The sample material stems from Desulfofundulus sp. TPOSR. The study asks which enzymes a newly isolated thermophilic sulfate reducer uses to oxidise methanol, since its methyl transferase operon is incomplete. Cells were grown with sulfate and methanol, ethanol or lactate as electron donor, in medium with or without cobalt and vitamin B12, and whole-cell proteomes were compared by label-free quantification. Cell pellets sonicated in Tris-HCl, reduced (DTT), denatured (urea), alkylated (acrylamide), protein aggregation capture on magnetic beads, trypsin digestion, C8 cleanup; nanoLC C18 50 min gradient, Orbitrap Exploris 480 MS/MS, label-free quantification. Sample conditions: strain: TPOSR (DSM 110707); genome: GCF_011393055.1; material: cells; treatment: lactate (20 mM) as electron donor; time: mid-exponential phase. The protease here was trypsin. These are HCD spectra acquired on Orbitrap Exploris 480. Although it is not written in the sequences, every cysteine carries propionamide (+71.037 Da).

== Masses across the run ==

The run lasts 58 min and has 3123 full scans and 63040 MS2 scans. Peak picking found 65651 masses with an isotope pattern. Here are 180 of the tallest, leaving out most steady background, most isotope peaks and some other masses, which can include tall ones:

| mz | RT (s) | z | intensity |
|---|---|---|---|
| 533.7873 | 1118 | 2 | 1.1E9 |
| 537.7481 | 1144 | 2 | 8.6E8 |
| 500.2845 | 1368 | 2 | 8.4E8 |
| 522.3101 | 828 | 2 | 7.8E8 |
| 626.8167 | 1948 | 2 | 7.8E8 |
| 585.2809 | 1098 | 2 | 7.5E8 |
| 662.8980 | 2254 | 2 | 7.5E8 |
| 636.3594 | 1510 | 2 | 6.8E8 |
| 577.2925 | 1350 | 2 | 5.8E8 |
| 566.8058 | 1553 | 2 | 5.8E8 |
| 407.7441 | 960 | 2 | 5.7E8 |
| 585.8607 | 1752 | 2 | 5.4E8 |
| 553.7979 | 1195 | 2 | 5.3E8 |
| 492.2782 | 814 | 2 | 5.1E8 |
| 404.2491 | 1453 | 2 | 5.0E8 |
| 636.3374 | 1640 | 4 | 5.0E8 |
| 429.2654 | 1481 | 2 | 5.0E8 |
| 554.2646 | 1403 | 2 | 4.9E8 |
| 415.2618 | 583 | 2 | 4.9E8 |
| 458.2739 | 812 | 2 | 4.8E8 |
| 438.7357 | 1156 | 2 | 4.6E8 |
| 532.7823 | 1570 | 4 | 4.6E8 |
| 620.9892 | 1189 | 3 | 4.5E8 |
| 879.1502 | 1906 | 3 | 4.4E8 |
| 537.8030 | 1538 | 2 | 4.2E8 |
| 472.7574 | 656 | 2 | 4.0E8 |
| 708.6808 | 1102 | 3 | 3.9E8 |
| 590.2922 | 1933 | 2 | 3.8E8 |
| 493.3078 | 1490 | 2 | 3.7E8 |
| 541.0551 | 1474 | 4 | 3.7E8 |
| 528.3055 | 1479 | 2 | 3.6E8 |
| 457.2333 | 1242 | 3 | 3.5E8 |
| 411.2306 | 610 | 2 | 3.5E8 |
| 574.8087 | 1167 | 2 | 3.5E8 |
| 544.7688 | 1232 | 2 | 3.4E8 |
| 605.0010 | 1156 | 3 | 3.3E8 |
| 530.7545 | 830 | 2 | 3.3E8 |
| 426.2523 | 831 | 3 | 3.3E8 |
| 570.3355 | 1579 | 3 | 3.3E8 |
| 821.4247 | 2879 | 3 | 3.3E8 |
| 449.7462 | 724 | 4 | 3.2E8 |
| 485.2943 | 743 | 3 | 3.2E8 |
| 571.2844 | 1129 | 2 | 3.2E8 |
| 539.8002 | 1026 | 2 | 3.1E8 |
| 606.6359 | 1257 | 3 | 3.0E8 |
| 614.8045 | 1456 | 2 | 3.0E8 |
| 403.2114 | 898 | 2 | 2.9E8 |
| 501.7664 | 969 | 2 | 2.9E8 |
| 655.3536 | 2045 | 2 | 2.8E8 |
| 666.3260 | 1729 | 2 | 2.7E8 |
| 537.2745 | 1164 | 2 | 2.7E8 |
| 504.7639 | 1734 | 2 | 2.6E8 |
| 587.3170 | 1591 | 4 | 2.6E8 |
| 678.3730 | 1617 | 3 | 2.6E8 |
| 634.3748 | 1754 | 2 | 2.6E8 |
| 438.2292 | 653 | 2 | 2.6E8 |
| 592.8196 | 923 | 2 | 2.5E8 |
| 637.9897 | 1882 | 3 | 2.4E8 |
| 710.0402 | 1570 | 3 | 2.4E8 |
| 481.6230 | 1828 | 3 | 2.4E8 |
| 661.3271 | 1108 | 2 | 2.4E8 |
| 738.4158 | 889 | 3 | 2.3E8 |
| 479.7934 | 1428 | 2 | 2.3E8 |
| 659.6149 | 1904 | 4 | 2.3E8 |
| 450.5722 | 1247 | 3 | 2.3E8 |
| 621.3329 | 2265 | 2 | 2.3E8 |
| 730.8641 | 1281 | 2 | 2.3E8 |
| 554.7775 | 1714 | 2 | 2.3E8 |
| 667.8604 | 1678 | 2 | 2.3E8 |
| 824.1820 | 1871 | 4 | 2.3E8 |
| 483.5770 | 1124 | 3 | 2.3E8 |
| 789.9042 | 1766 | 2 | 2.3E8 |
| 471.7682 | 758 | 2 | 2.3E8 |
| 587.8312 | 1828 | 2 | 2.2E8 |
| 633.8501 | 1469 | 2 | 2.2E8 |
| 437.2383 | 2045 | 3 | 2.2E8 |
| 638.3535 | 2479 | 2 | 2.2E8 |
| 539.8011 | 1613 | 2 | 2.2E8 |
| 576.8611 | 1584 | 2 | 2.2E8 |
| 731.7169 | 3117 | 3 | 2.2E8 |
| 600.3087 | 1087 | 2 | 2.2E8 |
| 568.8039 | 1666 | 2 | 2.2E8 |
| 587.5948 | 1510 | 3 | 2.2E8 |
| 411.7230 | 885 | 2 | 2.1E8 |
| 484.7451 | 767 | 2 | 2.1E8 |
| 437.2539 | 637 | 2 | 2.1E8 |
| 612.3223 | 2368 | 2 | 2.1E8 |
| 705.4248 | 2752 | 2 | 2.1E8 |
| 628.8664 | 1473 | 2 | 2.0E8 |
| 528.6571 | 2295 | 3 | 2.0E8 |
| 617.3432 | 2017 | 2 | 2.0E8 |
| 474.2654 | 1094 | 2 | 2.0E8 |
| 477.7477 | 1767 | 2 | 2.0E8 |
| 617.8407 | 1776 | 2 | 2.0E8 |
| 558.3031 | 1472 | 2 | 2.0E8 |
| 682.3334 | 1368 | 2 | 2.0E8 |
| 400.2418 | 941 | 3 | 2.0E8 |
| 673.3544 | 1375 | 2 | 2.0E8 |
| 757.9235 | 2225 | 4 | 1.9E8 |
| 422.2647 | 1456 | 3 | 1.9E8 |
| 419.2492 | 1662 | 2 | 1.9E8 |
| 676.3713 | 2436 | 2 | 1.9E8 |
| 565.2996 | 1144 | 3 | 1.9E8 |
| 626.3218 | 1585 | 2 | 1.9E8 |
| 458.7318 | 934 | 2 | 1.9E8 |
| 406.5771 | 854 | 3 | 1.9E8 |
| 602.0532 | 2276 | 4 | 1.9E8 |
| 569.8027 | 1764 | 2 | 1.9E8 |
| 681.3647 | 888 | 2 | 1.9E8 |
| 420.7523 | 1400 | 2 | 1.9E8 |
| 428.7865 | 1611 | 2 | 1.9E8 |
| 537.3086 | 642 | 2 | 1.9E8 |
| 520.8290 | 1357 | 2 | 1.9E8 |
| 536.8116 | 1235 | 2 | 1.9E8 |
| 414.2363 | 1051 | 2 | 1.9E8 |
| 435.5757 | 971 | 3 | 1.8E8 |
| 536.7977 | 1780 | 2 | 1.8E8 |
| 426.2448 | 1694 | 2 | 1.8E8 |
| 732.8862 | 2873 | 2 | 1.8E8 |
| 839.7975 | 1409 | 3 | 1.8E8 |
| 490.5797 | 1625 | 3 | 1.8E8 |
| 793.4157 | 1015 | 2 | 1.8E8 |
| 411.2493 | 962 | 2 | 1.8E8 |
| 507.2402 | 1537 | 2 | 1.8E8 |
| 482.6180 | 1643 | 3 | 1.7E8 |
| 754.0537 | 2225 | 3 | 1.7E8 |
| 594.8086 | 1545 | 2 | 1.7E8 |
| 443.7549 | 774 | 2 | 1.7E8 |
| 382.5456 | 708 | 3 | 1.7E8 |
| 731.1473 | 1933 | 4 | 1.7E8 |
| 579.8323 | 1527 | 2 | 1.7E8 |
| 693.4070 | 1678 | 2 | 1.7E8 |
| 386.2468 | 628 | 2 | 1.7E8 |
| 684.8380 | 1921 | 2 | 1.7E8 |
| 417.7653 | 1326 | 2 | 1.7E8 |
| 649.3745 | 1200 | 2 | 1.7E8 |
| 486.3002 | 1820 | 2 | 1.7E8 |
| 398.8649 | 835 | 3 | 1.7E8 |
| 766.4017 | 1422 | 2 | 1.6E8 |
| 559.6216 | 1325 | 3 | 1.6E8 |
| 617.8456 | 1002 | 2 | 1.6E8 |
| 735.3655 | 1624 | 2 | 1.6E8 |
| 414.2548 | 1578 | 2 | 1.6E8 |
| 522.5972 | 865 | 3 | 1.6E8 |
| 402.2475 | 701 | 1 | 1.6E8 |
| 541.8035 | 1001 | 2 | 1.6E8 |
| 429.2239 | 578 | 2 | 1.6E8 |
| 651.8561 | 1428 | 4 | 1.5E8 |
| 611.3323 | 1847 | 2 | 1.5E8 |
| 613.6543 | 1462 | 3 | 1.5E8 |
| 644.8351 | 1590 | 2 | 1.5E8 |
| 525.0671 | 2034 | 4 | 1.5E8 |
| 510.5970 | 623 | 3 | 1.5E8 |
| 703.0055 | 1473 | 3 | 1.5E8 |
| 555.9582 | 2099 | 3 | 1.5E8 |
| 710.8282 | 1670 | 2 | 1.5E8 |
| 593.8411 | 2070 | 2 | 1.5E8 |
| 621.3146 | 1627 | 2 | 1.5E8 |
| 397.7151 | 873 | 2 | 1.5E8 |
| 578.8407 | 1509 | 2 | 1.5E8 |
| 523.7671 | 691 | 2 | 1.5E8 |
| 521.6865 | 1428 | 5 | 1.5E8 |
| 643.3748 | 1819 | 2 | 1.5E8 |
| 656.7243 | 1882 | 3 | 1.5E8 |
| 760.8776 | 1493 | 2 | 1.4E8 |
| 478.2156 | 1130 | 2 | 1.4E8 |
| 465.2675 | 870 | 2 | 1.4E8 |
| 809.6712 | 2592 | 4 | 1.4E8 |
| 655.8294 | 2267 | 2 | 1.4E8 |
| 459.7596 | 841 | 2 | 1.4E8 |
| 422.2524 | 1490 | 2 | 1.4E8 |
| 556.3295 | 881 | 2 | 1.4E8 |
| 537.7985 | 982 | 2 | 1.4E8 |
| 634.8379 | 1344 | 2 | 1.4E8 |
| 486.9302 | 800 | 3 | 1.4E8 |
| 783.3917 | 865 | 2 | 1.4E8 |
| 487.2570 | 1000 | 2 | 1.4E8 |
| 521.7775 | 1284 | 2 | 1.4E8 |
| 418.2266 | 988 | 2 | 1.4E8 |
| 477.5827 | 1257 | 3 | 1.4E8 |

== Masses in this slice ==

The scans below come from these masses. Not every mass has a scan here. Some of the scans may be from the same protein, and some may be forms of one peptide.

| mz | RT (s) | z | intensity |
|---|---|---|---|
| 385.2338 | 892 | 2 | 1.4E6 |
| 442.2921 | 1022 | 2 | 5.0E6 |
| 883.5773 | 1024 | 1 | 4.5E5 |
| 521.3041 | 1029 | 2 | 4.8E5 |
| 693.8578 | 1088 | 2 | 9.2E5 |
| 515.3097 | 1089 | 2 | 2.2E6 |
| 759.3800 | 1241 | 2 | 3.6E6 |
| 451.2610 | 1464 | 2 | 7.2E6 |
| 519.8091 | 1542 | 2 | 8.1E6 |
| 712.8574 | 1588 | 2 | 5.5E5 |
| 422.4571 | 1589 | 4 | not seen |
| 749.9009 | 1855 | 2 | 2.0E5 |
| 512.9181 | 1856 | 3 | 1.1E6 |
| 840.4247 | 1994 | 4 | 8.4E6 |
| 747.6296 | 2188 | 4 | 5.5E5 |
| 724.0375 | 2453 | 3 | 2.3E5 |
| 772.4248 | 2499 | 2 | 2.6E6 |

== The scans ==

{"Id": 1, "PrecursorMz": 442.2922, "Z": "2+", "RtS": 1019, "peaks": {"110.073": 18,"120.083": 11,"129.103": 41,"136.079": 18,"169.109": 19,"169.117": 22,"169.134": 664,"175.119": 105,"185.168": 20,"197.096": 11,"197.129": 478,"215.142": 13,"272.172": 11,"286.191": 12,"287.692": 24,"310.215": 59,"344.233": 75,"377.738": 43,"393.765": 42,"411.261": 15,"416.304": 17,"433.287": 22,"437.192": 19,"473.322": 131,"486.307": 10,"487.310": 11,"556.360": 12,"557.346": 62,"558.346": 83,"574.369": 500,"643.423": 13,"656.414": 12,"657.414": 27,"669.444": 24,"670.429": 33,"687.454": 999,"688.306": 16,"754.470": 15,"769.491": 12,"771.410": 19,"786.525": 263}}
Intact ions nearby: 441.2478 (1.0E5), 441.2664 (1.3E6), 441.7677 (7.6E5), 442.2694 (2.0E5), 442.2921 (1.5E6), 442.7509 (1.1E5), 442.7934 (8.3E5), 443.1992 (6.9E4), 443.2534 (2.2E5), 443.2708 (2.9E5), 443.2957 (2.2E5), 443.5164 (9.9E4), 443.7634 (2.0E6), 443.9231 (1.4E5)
Best candidate: PVITGLKR
Confidence in the match: 99%
Also possible: none in contention
From: 2-oxoglutarate ferredoxin oxidoreductase subunit beta (SAMN02745219_02101, A0A1M6HU90, Desulfofundulus thermosubterraneus)
Fragment annotation: 169.134 = a2, 175.119 = y1, 197.129 = b2, 215.142 = IT internal, 286.191 = y2-NH3, 287.692 = y5^2+, 310.215 = b3, 344.233 = y6^2+, 393.765 = y7^2+, 411.261 = b4, 416.304 = y3, 433.287 = parent-H2O^2+, 473.322 = y4, 556.360 = y5-H2O, 557.346 = y5-NH3, 574.369 = y5, 669.444 = y6-H2O, 670.429 = y6-NH3, 687.454 = y6, 769.491 = y7-NH3, 786.525 = y7

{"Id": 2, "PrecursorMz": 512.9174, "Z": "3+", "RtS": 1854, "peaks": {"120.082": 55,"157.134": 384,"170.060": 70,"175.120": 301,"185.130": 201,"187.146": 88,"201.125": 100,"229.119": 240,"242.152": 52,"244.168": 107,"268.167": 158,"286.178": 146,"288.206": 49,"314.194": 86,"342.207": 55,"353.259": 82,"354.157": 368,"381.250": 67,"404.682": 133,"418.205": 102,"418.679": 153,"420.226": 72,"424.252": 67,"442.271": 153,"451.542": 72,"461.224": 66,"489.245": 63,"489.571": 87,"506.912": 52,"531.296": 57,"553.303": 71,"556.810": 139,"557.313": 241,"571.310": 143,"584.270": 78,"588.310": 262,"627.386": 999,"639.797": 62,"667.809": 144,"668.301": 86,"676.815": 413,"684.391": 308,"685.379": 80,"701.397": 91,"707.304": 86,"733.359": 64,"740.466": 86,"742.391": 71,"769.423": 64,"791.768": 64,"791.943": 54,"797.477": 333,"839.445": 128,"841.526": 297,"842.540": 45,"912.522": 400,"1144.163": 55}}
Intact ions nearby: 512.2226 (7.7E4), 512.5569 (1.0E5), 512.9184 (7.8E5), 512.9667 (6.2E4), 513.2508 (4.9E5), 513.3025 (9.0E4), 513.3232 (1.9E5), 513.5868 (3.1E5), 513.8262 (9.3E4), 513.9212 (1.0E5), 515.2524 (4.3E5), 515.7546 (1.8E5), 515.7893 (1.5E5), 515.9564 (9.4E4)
Best candidate: ALGQAIDELGIQDR with a calcium ion in place of two protons (+37.947 Da); the site is not settled
Confidence in the match: 90%
Also possible: none in contention
From: 2-oxoglutarate ferredoxin oxidoreductase subunit beta (SAMN02745219_02101, A0A1M6HU90, Desulfofundulus thermosubterraneus)
Fragment annotation: 157.134 = a2, 175.120 = y1, 185.130 = b2, 242.152 = b3, 418.205 = y3, 451.542 = y12^3+, 506.912 = parent-H2O^3+, 531.296 = y4, 584.270 = y10^2+, 588.310 = y5, 639.797 = y11-NH3^2+, 667.809 = y12-H2O^2+, 668.301 = y12-NH3^2+, 676.815 = y12^2+, 701.397 = y6, 707.304 = b7, 733.359 = y13^2+

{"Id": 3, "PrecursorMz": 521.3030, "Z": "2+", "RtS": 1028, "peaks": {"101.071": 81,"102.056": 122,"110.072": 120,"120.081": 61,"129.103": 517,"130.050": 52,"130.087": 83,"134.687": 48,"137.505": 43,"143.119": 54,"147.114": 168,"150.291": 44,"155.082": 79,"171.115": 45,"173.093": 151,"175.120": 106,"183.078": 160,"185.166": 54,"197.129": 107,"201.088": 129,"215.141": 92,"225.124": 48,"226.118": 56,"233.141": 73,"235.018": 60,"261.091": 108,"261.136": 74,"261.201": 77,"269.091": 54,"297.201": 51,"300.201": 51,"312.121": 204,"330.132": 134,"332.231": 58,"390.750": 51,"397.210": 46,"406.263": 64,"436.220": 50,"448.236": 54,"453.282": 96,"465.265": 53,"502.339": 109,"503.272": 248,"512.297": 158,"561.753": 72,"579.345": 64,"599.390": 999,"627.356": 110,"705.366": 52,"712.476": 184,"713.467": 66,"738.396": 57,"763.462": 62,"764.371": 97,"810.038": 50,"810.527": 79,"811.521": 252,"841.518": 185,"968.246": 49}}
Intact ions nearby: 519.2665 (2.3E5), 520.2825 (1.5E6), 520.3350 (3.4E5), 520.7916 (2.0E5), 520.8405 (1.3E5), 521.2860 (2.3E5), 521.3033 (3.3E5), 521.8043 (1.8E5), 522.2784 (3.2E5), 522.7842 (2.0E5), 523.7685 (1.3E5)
Best candidate: EAELPGLGKK
Confidence in the match: 99%
Also possible: none in contention
From: Potassium/proton antiporter regulatory subunit, CPA2 family (TC 2.A.37.5.2) (SAMN02745219_00399, A0A1M6BIJ7, Desulfofundulus thermosubterraneus)
Fragment annotation: 102.056 = a1, 129.103 = y1-H2O, 130.087 = y1-NH3, 143.119 = GL-CO internal, 147.114 = y1, 155.082 = PG internal, 171.115 = GL internal, 173.093 = a2, 183.078 = b2-H2O, 201.088 = b2, 300.201 = y6^2+, 312.121 = b3-H2O, 330.132 = b3, 332.231 = y3, 397.210 = ELPG internal, 453.282 = PGLGK internal, 502.339 = y5, 512.297 = parent-H2O^2+, 599.390 = y6, 712.476 = y7, 841.518 = y8

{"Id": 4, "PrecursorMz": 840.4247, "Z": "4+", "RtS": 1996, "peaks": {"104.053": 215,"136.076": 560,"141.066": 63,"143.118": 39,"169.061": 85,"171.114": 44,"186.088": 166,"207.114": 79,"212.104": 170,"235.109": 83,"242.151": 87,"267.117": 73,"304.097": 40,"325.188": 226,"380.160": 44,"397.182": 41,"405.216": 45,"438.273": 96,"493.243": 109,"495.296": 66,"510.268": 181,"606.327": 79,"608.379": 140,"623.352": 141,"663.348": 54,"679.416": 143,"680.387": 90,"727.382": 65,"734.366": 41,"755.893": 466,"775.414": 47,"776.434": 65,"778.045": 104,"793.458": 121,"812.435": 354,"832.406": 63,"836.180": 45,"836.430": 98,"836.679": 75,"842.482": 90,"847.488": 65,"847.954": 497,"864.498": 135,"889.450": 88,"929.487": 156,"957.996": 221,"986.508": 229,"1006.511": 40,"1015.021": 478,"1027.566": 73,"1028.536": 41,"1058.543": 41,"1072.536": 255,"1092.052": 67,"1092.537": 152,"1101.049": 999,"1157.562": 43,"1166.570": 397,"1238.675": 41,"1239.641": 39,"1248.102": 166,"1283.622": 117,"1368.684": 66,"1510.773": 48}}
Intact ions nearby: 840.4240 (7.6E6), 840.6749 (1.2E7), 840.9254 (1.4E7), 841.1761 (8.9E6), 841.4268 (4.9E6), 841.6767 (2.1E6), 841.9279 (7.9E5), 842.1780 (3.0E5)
Best candidate: ANPNLIGIAYMGDGGGYAIGSQH[Oxidation]LVNAAARNEK
Confidence in the match: 99%
Also possible: none in contention
From: 2-oxoglutarate ferredoxin oxidoreductase subunit beta (SAMN02745219_02101, A0A1M6HU90, Desulfofundulus thermosubterraneus)
Fragment annotation: 104.053 = immonium M, 136.076 = immonium Y, 143.118 = IG-CO internal, 169.061 = b2-NH3, 171.114 = IG internal, 186.088 = b2, 207.114 = AY-CO internal, 212.104 = NP internal, 235.109 = AY internal, 242.151 = GIA internal, 304.097 = MGD internal, 325.188 = PNL internal, 380.160 = b4-NH3, 397.182 = b4, 405.216 = GIAY internal, 438.273 = PNLI internal, 493.243 = b5-NH3, 495.296 = PNLIG internal, 510.268 = b5, 606.327 = b6-NH3, 608.379 = PNLIGI internal, 623.352 = b6, 663.348 = b7-NH3, 680.387 = b7, 727.382 = y13^2+, 734.366 = y22^3+, 755.893 = y14^2+, 776.434 = b8-NH3, 778.045 = y23^3+, 793.458 = b8, 812.435 = y15^2+, 832.406 = y24^3+, 836.180 = parent-NH3^4+, 836.430 = parent-NH3^4+ isotope, 836.679 = parent-NH3^4+ 2nd isotope, 847.488 = b9-NH3, 847.954 = y16^2+, 864.498 = b9, 929.487 = y17^2+, 957.996 = y18^2+, 986.508 = y19^2+, 1006.511 = y20-NH3^2+, 1015.021 = y20^2+, 1027.566 = b10, 1058.543 = y31^3+, 1072.536 = y21^2+, 1092.052 = y22-H2O^2+, 1092.537 = y22-NH3^2+, 1101.049 = y22^2+, 1157.562 = y23-H2O^2+, 1166.570 = y23^2+, 1238.675 = y11, 1248.102 = y24^2+, 1283.622 = y25^2+, 1368.684 = y27^2+, 1510.773 = y14

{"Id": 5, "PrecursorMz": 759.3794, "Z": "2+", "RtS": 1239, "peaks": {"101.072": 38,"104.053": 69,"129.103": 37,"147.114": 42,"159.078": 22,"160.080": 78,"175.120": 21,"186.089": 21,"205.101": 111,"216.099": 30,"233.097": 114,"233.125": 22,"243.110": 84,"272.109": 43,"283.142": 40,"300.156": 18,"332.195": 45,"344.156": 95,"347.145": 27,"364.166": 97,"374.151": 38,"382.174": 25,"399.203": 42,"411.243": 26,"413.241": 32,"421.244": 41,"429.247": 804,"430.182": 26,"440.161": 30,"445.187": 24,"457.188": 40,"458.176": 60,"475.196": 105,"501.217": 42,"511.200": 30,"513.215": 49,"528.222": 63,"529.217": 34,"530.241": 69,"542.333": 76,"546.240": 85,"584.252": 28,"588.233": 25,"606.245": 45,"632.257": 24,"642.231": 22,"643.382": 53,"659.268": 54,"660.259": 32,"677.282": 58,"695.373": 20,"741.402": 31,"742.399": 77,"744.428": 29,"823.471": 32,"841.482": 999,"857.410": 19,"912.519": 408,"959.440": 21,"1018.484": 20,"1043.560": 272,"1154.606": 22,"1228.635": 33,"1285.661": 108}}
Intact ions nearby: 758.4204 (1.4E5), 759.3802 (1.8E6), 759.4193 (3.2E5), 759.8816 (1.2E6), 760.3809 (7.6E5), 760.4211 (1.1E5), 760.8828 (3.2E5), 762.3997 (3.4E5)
Best candidate: MTGGQMAPTTLPGQK
Confidence in the match: 99%
Also possible: none in contention
From: 2-oxoglutarate ferredoxin oxidoreductase subunit beta (SAMN02745219_02101, A0A1M6HU90, Desulfofundulus thermosubterraneus)
Fragment annotation: 101.072 = immonium Q, 104.053 = immonium M, 129.103 = y1-H2O, 147.114 = y1, 159.078 = TG internal, 186.089 = GQ internal, 205.101 = a2, 216.099 = TGG internal, 233.097 = b2, 243.110 = GGQ internal, 272.109 = b3-H2O, 283.142 = PGQ internal, 300.156 = PTT internal, 332.195 = y3, 344.156 = TGGQ internal, 347.145 = b4, 374.151 = GGQM internal, 413.241 = PTTL internal, 421.244 = y8^2+, 429.247 = y4, 457.188 = b5-H2O, 458.176 = b5-NH3, 475.196 = b5, 542.333 = y5, 588.233 = b6-H2O, 606.245 = b6, 643.382 = y6, 659.268 = b7-H2O, 660.259 = b7-NH3, 677.282 = b7, 744.428 = y7, 823.471 = y8-H2O, 841.482 = y8, 912.519 = y9, 1043.560 = y10, 1154.606 = y11-NH3, 1228.635 = y12, 1285.661 = y13

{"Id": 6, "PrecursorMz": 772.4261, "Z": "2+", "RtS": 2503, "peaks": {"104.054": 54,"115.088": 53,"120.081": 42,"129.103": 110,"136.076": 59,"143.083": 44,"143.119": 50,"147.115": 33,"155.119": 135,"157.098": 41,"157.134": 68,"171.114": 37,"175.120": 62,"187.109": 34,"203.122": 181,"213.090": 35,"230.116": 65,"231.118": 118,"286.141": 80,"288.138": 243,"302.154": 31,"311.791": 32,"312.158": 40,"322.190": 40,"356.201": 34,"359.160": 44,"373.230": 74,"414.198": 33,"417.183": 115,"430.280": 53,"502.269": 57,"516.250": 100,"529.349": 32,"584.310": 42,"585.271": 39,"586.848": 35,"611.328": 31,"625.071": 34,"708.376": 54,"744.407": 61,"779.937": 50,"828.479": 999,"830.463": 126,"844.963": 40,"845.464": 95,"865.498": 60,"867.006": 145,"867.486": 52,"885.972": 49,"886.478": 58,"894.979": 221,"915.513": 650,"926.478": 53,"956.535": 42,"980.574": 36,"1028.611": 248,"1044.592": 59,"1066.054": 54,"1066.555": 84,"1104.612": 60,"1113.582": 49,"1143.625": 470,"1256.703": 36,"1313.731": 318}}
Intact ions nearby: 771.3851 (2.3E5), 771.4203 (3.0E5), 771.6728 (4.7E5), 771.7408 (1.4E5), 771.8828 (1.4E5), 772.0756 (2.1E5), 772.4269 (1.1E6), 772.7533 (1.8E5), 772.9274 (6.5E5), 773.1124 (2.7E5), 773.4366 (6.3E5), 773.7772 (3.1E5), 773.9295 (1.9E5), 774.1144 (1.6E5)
Best candidate: VMGLDLSPAMVAIAR
Confidence in the match: 99%
Also possible: none in contention
From: Methyltransferase domain-containing protein (SAMN02745219_00939, A0A1M6DK04, Desulfofundulus thermosubterraneus)
Fragment annotation: 104.054 = immonium M, 143.119 = GL-CO internal, 171.114 = GL internal, 175.120 = y1, 203.122 = a2, 231.118 = b2, 286.141 = GLD internal, 288.138 = b3, 302.154 = MGL internal, 417.183 = MGLD internal, 430.280 = y4, 516.250 = b5, 529.349 = y5, 611.328 = b6-H2O, 828.479 = y8, 915.513 = y9, 1143.625 = y11, 1256.703 = y12, 1313.731 = y13

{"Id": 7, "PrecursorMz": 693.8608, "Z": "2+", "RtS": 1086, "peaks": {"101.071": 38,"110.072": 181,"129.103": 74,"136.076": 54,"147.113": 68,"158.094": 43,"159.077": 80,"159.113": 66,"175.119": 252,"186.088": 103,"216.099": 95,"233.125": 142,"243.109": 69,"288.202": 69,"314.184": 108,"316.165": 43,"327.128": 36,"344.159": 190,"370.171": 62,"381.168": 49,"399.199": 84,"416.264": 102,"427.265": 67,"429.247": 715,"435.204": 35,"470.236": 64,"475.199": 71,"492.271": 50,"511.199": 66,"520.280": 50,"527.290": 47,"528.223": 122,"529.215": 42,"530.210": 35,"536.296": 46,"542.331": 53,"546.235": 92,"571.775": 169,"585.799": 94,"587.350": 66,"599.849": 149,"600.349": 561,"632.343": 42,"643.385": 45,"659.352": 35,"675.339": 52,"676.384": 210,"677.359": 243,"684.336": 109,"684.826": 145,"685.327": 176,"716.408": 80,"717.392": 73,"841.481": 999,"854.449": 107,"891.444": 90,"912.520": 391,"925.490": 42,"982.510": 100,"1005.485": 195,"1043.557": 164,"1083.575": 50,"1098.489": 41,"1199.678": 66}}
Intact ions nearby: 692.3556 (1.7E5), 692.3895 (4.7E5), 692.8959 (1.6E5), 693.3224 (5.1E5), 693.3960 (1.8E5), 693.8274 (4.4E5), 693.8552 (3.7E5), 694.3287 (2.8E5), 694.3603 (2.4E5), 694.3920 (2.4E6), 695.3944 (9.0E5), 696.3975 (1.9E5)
Compared with scan 5, this peptide measures about 131.04 Da lighter. Shared peaks include that scan's y1, y4, y5, y6, y8, y9 and y10. Shifted by that mass: scan 5's b5 to 344.159 (b4 here), b6 to 475.199 (b5 here), b7 to 546.235 (b6 here).
Best candidate: TGGQMAPTTLPGQK
Confidence in the match: 99%
Also possible: none in contention
From: 2-oxoglutarate ferredoxin oxidoreductase subunit beta (SAMN02745219_02101, A0A1M6HU90, Desulfofundulus thermosubterraneus)
Fragment annotation: 101.071 = immonium Q, 129.103 = y1-H2O, 147.113 = y1, 159.077 = b2, 216.099 = b3, 243.109 = GGQ internal, 314.184 = y3-H2O, 316.165 = a4, 327.128 = b4-NH3, 344.159 = b4, 429.247 = y4, 475.199 = b5, 528.223 = b6-H2O, 529.215 = b6-NH3, 542.331 = y5, 546.235 = b6, 643.385 = y6, 841.481 = y8, 912.520 = y9, 1043.557 = y10

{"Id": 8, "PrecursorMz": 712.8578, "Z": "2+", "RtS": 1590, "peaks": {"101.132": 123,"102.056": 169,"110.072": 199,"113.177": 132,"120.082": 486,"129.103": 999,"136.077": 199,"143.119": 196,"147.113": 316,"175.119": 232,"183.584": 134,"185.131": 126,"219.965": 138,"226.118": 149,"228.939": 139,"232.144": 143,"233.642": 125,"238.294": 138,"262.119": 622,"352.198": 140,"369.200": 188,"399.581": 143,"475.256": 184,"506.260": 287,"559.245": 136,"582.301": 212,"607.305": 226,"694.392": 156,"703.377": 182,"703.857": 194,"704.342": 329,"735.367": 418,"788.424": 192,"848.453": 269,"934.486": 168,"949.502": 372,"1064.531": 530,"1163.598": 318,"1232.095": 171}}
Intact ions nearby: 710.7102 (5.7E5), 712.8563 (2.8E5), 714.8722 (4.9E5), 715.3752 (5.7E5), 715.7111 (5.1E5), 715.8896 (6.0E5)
Best candidate: FNVDTIQTHHGR
Confidence in the match: 99%
Also possible: none in contention
From: 2-oxoglutarate ferredoxin oxidoreductase subunit beta (SAMN02745219_02101, A0A1M6HU90, Desulfofundulus thermosubterraneus)
Fragment annotation: 110.072 = immonium H, 120.082 = immonium F, 175.119 = y1, 232.144 = y2, 262.119 = b2, 369.200 = y3, 475.256 = y8^2+, 506.260 = y4, 582.301 = y10^2+, 607.305 = y5, 703.857 = parent-H2O^2+, 704.342 = parent-NH3^2+, 735.367 = y6, 848.453 = y7, 949.502 = y8, 1064.531 = y9, 1163.598 = y10

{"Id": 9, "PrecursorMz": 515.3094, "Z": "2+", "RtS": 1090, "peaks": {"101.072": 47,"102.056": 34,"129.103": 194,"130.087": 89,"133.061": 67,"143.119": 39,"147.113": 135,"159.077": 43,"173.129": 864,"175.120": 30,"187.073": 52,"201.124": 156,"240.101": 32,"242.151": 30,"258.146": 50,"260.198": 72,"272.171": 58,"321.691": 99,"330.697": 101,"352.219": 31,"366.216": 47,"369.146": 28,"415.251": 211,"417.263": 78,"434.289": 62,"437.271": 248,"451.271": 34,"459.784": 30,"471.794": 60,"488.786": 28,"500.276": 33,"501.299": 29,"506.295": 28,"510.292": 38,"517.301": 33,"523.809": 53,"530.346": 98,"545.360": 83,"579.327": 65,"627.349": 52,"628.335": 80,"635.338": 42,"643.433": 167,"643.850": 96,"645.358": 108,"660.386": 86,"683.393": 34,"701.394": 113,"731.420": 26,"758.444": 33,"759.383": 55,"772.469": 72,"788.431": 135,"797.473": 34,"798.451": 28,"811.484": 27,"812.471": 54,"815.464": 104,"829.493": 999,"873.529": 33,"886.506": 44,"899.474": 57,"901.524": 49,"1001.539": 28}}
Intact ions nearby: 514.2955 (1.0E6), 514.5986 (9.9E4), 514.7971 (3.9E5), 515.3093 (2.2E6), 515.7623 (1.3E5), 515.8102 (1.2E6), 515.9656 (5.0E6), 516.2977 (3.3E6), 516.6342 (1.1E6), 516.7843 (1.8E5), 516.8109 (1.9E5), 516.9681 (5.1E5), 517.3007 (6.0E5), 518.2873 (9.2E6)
Best candidate: SIGELNLRK
Confidence in the match: 98%
Also possible: none in contention
From: Potassium/proton antiporter regulatory subunit, CPA2 family (TC 2.A.37.5.2) (SAMN02745219_00399, A0A1M6BIJ7, Desulfofundulus thermosubterraneus)
Fragment annotation: 102.056 = immonium E, 129.103 = y1-H2O, 130.087 = y1-NH3, 147.113 = y1, 159.077 = GE-CO internal, 173.129 = a2, 187.073 = GE internal, 201.124 = b2, 258.146 = b3, 415.251 = y7^2+, 471.794 = y8^2+, 500.276 = b5, 530.346 = y4, 643.433 = y5, 772.469 = y6, 811.484 = y7-H2O, 812.471 = y7-NH3, 829.493 = y7

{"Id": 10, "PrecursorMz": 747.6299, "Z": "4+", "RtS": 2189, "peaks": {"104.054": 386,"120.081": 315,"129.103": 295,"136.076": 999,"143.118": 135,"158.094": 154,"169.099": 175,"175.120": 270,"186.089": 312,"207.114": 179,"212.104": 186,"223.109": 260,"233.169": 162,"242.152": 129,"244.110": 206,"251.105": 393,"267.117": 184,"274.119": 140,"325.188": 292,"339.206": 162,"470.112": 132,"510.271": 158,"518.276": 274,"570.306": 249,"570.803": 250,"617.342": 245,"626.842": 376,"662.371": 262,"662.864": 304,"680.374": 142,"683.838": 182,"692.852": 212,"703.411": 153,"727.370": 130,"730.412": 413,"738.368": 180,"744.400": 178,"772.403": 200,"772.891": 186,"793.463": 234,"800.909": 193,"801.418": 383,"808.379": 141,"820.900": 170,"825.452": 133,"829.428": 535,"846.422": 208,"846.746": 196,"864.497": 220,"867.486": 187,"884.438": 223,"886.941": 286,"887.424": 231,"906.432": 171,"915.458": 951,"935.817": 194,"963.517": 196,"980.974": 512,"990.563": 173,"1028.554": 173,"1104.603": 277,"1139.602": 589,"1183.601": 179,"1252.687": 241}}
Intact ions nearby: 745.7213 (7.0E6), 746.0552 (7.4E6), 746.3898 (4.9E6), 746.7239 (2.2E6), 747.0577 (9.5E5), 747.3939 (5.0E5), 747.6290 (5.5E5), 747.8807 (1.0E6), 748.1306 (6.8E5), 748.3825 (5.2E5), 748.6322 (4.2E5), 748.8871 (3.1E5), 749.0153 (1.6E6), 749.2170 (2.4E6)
Best candidate: not identified

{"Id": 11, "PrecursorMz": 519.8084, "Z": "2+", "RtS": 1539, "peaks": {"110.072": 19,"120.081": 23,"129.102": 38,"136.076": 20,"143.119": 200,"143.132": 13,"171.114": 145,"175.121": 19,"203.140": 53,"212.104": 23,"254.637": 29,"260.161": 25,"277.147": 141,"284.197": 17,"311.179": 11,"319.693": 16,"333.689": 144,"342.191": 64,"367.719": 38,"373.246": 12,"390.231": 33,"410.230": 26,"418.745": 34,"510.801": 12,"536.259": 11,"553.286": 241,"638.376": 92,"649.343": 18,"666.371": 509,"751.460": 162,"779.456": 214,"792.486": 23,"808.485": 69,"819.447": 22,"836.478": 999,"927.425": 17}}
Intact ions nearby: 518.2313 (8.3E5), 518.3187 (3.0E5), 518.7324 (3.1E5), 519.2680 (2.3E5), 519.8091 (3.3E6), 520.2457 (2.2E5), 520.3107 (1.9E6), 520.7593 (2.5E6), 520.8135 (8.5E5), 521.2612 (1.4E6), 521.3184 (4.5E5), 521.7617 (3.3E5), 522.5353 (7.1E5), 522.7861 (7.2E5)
Best candidate: RANPNLIGIA
Confidence in the match: 99%
Also possible: none in contention
From: 2-oxoglutarate ferredoxin oxidoreductase subunit beta (SAMN02745219_02101, A0A1M6HU90, Desulfofundulus thermosubterraneus)
Fragment annotation: 143.119 = IG-CO internal, 171.114 = IG internal, 203.140 = y2, 212.104 = NP internal, 260.161 = y3, 277.147 = b5^2+, 284.197 = LIG internal, 333.689 = b6^2+, 342.191 = b3, 373.246 = y4, 390.231 = b7^2+, 410.230 = b8-NH3^2+, 418.745 = b8^2+, 510.801 = parent-H2O^2+, 536.259 = b5-NH3, 553.286 = b5, 638.376 = a6, 649.343 = b6-NH3, 666.371 = b6, 751.460 = a7, 779.456 = b7, 808.485 = a8, 819.447 = b8-NH3, 836.478 = b8

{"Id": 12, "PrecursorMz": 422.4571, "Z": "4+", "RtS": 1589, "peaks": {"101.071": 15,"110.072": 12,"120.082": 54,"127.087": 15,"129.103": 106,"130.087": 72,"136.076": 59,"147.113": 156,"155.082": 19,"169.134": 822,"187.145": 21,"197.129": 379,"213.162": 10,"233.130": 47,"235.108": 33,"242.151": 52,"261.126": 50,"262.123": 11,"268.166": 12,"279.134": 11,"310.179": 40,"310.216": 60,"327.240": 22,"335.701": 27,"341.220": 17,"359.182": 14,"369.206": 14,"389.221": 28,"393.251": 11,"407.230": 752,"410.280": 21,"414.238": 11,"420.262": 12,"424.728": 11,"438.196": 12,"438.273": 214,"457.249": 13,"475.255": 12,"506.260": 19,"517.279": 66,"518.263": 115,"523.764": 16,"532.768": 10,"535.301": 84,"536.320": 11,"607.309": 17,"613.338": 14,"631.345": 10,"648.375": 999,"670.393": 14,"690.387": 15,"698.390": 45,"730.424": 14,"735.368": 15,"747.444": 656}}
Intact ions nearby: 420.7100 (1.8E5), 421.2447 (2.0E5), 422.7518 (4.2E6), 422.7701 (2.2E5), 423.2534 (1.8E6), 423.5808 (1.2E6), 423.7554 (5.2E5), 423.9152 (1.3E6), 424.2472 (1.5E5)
Against scan 8, this peptide measures about 262.10 Da heavier. Shared peaks include that scan's y4, y5, y6 and y8^2+.
Best candidate: DFFNVDTIQTHHGR
Confidence in the match: 90%
Also possible: none in contention
From: 2-oxoglutarate ferredoxin oxidoreductase subunit beta (SAMN02745219_02101, A0A1M6HU90, Desulfofundulus thermosubterraneus)
Fragment annotation: 101.071 = immonium Q, 110.072 = immonium H, 120.082 = immonium F, 235.108 = a2, 359.182 = y6-H2O^2+, 424.728 = y7^2+, 475.255 = y8^2+, 506.260 = y4, 523.764 = y9-H2O^2+, 532.768 = y9^2+, 607.309 = y5, 735.368 = y6

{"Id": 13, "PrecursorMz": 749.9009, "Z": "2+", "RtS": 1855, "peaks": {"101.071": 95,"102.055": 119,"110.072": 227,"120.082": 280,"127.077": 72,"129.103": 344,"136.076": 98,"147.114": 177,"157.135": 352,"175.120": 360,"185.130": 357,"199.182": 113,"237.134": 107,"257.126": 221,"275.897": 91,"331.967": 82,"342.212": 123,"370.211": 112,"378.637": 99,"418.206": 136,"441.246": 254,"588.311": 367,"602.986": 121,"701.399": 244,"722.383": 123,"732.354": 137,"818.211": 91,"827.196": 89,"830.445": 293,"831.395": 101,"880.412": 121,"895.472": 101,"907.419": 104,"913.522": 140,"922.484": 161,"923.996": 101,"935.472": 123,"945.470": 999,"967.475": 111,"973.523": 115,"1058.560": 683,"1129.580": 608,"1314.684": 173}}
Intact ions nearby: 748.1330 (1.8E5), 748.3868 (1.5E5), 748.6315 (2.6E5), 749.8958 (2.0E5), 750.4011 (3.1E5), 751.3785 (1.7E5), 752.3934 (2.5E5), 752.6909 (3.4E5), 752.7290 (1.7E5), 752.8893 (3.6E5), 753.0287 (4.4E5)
Compared with scan 2, this peptide measures about 37.94 Da lighter. Recurring here: scan 2's b2, y1, y3, y5 and y6.
Best candidate: ALGQAIDELGIQDR
Confidence in the match: 99%
Also possible: none in contention
From: 2-oxoglutarate ferredoxin oxidoreductase subunit beta (SAMN02745219_02101, A0A1M6HU90, Desulfofundulus thermosubterraneus)
Fragment annotation: 101.071 = immonium Q, 102.055 = immonium E, 157.135 = a2, 175.120 = y1, 185.130 = b2, 257.126 = GQA internal, 370.211 = b4, 418.206 = y3, 441.246 = b5, 588.311 = y5, 701.399 = y6, 830.445 = y7, 945.470 = y8, 1058.560 = y9, 1129.580 = y10, 1314.684 = y12

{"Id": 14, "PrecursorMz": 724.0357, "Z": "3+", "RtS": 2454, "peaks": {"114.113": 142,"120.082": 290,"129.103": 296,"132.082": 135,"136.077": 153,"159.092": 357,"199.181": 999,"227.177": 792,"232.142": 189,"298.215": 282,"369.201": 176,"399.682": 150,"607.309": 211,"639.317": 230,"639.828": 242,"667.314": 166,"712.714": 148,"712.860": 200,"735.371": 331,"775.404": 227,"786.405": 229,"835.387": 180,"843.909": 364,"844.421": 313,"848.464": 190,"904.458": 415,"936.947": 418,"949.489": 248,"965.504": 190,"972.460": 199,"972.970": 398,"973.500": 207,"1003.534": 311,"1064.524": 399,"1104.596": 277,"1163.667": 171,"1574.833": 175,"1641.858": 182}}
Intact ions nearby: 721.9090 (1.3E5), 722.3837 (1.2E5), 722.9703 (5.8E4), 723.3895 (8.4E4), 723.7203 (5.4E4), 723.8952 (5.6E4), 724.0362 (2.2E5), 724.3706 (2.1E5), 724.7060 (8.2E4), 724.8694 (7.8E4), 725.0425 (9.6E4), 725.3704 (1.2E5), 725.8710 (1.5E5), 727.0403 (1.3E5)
Compared with scan 8, this peptide measures about 745.38 Da heavier. Shared peaks include that scan's y2, y3, y5, y6, y7, y8 and y9.
Best candidate: LLAWDFFNVDTIQTHHGR
Confidence in the match: 99%
Also possible: none in contention
From: 2-oxoglutarate ferredoxin oxidoreductase subunit beta (SAMN02745219_02101, A0A1M6HU90, Desulfofundulus thermosubterraneus)
Fragment annotation: 120.082 = immonium F, 159.092 = immonium W, 199.181 = a2, 227.177 = b2, 232.142 = y2, 298.215 = b3, 369.201 = y3, 607.309 = y5, 639.317 = y11^2+, 712.860 = y12^2+, 735.371 = y6, 786.405 = y13^2+, 835.387 = y14-NH3^2+, 843.909 = y14^2+, 848.464 = y7, 936.947 = y15^2+, 949.489 = y8, 972.460 = y16^2+, 972.970 = y16^2+ isotope, 1064.524 = y9

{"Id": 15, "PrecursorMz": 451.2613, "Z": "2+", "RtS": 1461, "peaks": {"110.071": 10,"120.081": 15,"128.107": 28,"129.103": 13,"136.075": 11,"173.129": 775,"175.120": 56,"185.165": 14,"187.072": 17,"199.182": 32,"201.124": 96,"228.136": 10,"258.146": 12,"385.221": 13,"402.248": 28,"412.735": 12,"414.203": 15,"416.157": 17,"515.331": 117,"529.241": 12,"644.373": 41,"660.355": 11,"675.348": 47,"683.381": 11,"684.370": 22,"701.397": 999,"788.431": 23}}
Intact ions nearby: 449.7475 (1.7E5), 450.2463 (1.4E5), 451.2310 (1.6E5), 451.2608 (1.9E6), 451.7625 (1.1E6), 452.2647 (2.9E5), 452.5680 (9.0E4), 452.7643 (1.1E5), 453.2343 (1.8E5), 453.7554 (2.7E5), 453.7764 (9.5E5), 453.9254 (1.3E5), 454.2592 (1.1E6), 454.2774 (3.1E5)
Against scan 9, the neutral mass is about 128.10 Da lighter. Shared peaks include scan 9's b2 and b3. Moved by the same mass: scan 9's y4 to 402.248 (y3 here), y5 to 515.331 (y4 here), y6 to 644.373 (y5 here), y7 to 701.397 (y6 here).
Best candidate: SIGELNLR
Confidence in the match: 99%
Also possible: none in contention
From: Potassium/proton antiporter regulatory subunit, CPA2 family (TC 2.A.37.5.2) (SAMN02745219_00399, A0A1M6BIJ7, Desulfofundulus thermosubterraneus)
Fragment annotation: 173.129 = a2, 175.120 = y1, 187.072 = GE internal, 201.124 = b2, 228.136 = LN internal, 258.146 = b3, 385.221 = y3-NH3, 402.248 = y3, 414.203 = GELN internal, 515.331 = y4, 644.373 = y5, 683.381 = y6-H2O, 684.370 = y6-NH3, 701.397 = y6

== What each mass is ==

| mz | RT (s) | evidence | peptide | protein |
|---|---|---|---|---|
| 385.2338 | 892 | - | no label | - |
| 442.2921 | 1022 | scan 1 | PVITGLKR | 2-oxoglutarate ferredoxin oxidoreductase subunit beta (A0A1M6HU90) |
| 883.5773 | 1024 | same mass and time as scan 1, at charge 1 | PVITGLKR | 2-oxoglutarate ferredoxin oxidoreductase subunit beta (A0A1M6HU90) |
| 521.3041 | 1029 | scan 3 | EAELPGLGKK | Potassium/proton antiporter regulatory subunit, CPA2 family (TC 2.A.37.5.2) (A0A1M6BIJ7) |
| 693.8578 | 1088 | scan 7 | TGGQMAPTTLPGQK | 2-oxoglutarate ferredoxin oxidoreductase subunit beta (A0A1M6HU90) |
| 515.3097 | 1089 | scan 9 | SIGELNLRK | Potassium/proton antiporter regulatory subunit, CPA2 family (TC 2.A.37.5.2) (A0A1M6BIJ7) |
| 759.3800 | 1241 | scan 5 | MTGGQMAPTTLPGQK | 2-oxoglutarate ferredoxin oxidoreductase subunit beta (A0A1M6HU90) |
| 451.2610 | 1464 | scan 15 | SIGELNLR | Potassium/proton antiporter regulatory subunit, CPA2 family (TC 2.A.37.5.2) (A0A1M6BIJ7) |
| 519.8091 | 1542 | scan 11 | RANPNLIGIA | 2-oxoglutarate ferredoxin oxidoreductase subunit beta (A0A1M6HU90) |
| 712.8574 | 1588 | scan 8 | FNVDTIQTHHGR | 2-oxoglutarate ferredoxin oxidoreductase subunit beta (A0A1M6HU90) |
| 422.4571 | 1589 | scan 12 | DFFNVDTIQTHHGR | 2-oxoglutarate ferredoxin oxidoreductase subunit beta (A0A1M6HU90) |
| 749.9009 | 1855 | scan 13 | ALGQAIDELGIQDR | 2-oxoglutarate ferredoxin oxidoreductase subunit beta (A0A1M6HU90) |
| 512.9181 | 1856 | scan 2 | ALGQAIDELGIQDR with a calcium ion in place of two protons (+37.947 Da) (unlocalised) | 2-oxoglutarate ferredoxin oxidoreductase subunit beta (A0A1M6HU90) |
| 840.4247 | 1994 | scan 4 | ANPNLIGIAYMGDGGGYAIGSQH[Oxidation]LVNAAARNEK | 2-oxoglutarate ferredoxin oxidoreductase subunit beta (A0A1M6HU90) |
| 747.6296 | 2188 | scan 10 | no label | - |
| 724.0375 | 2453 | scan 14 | LLAWDFFNVDTIQTHHGR | 2-oxoglutarate ferredoxin oxidoreductase subunit beta (A0A1M6HU90) |
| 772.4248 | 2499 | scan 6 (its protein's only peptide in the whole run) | VMGLDLSPAMVAIAR | Methyltransferase domain-containing protein (A0A1M6DK04) (rests on one peptide) |

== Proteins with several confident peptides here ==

- Scans 1, 2, 4, 5, 7, 8, 11, 12, 13 and 14: 9 peptides of 2-oxoglutarate ferredoxin oxidoreductase subunit beta (SAMN02745219_02101, A0A1M6HU90, Desulfofundulus thermosubterraneus). These scans cover residues 32-45, 56-73, 76-116 and 129-143 of its 254 residues.
- Scans 3, 9 and 15: 3 peptides of Potassium/proton antiporter regulatory subunit, CPA2 family (TC 2.A.37.5.2) (SAMN02745219_00399, A0A1M6BIJ7, Desulfofundulus thermosubterraneus). These scans cover residues 6-15 and 103-111 of its 174 residues.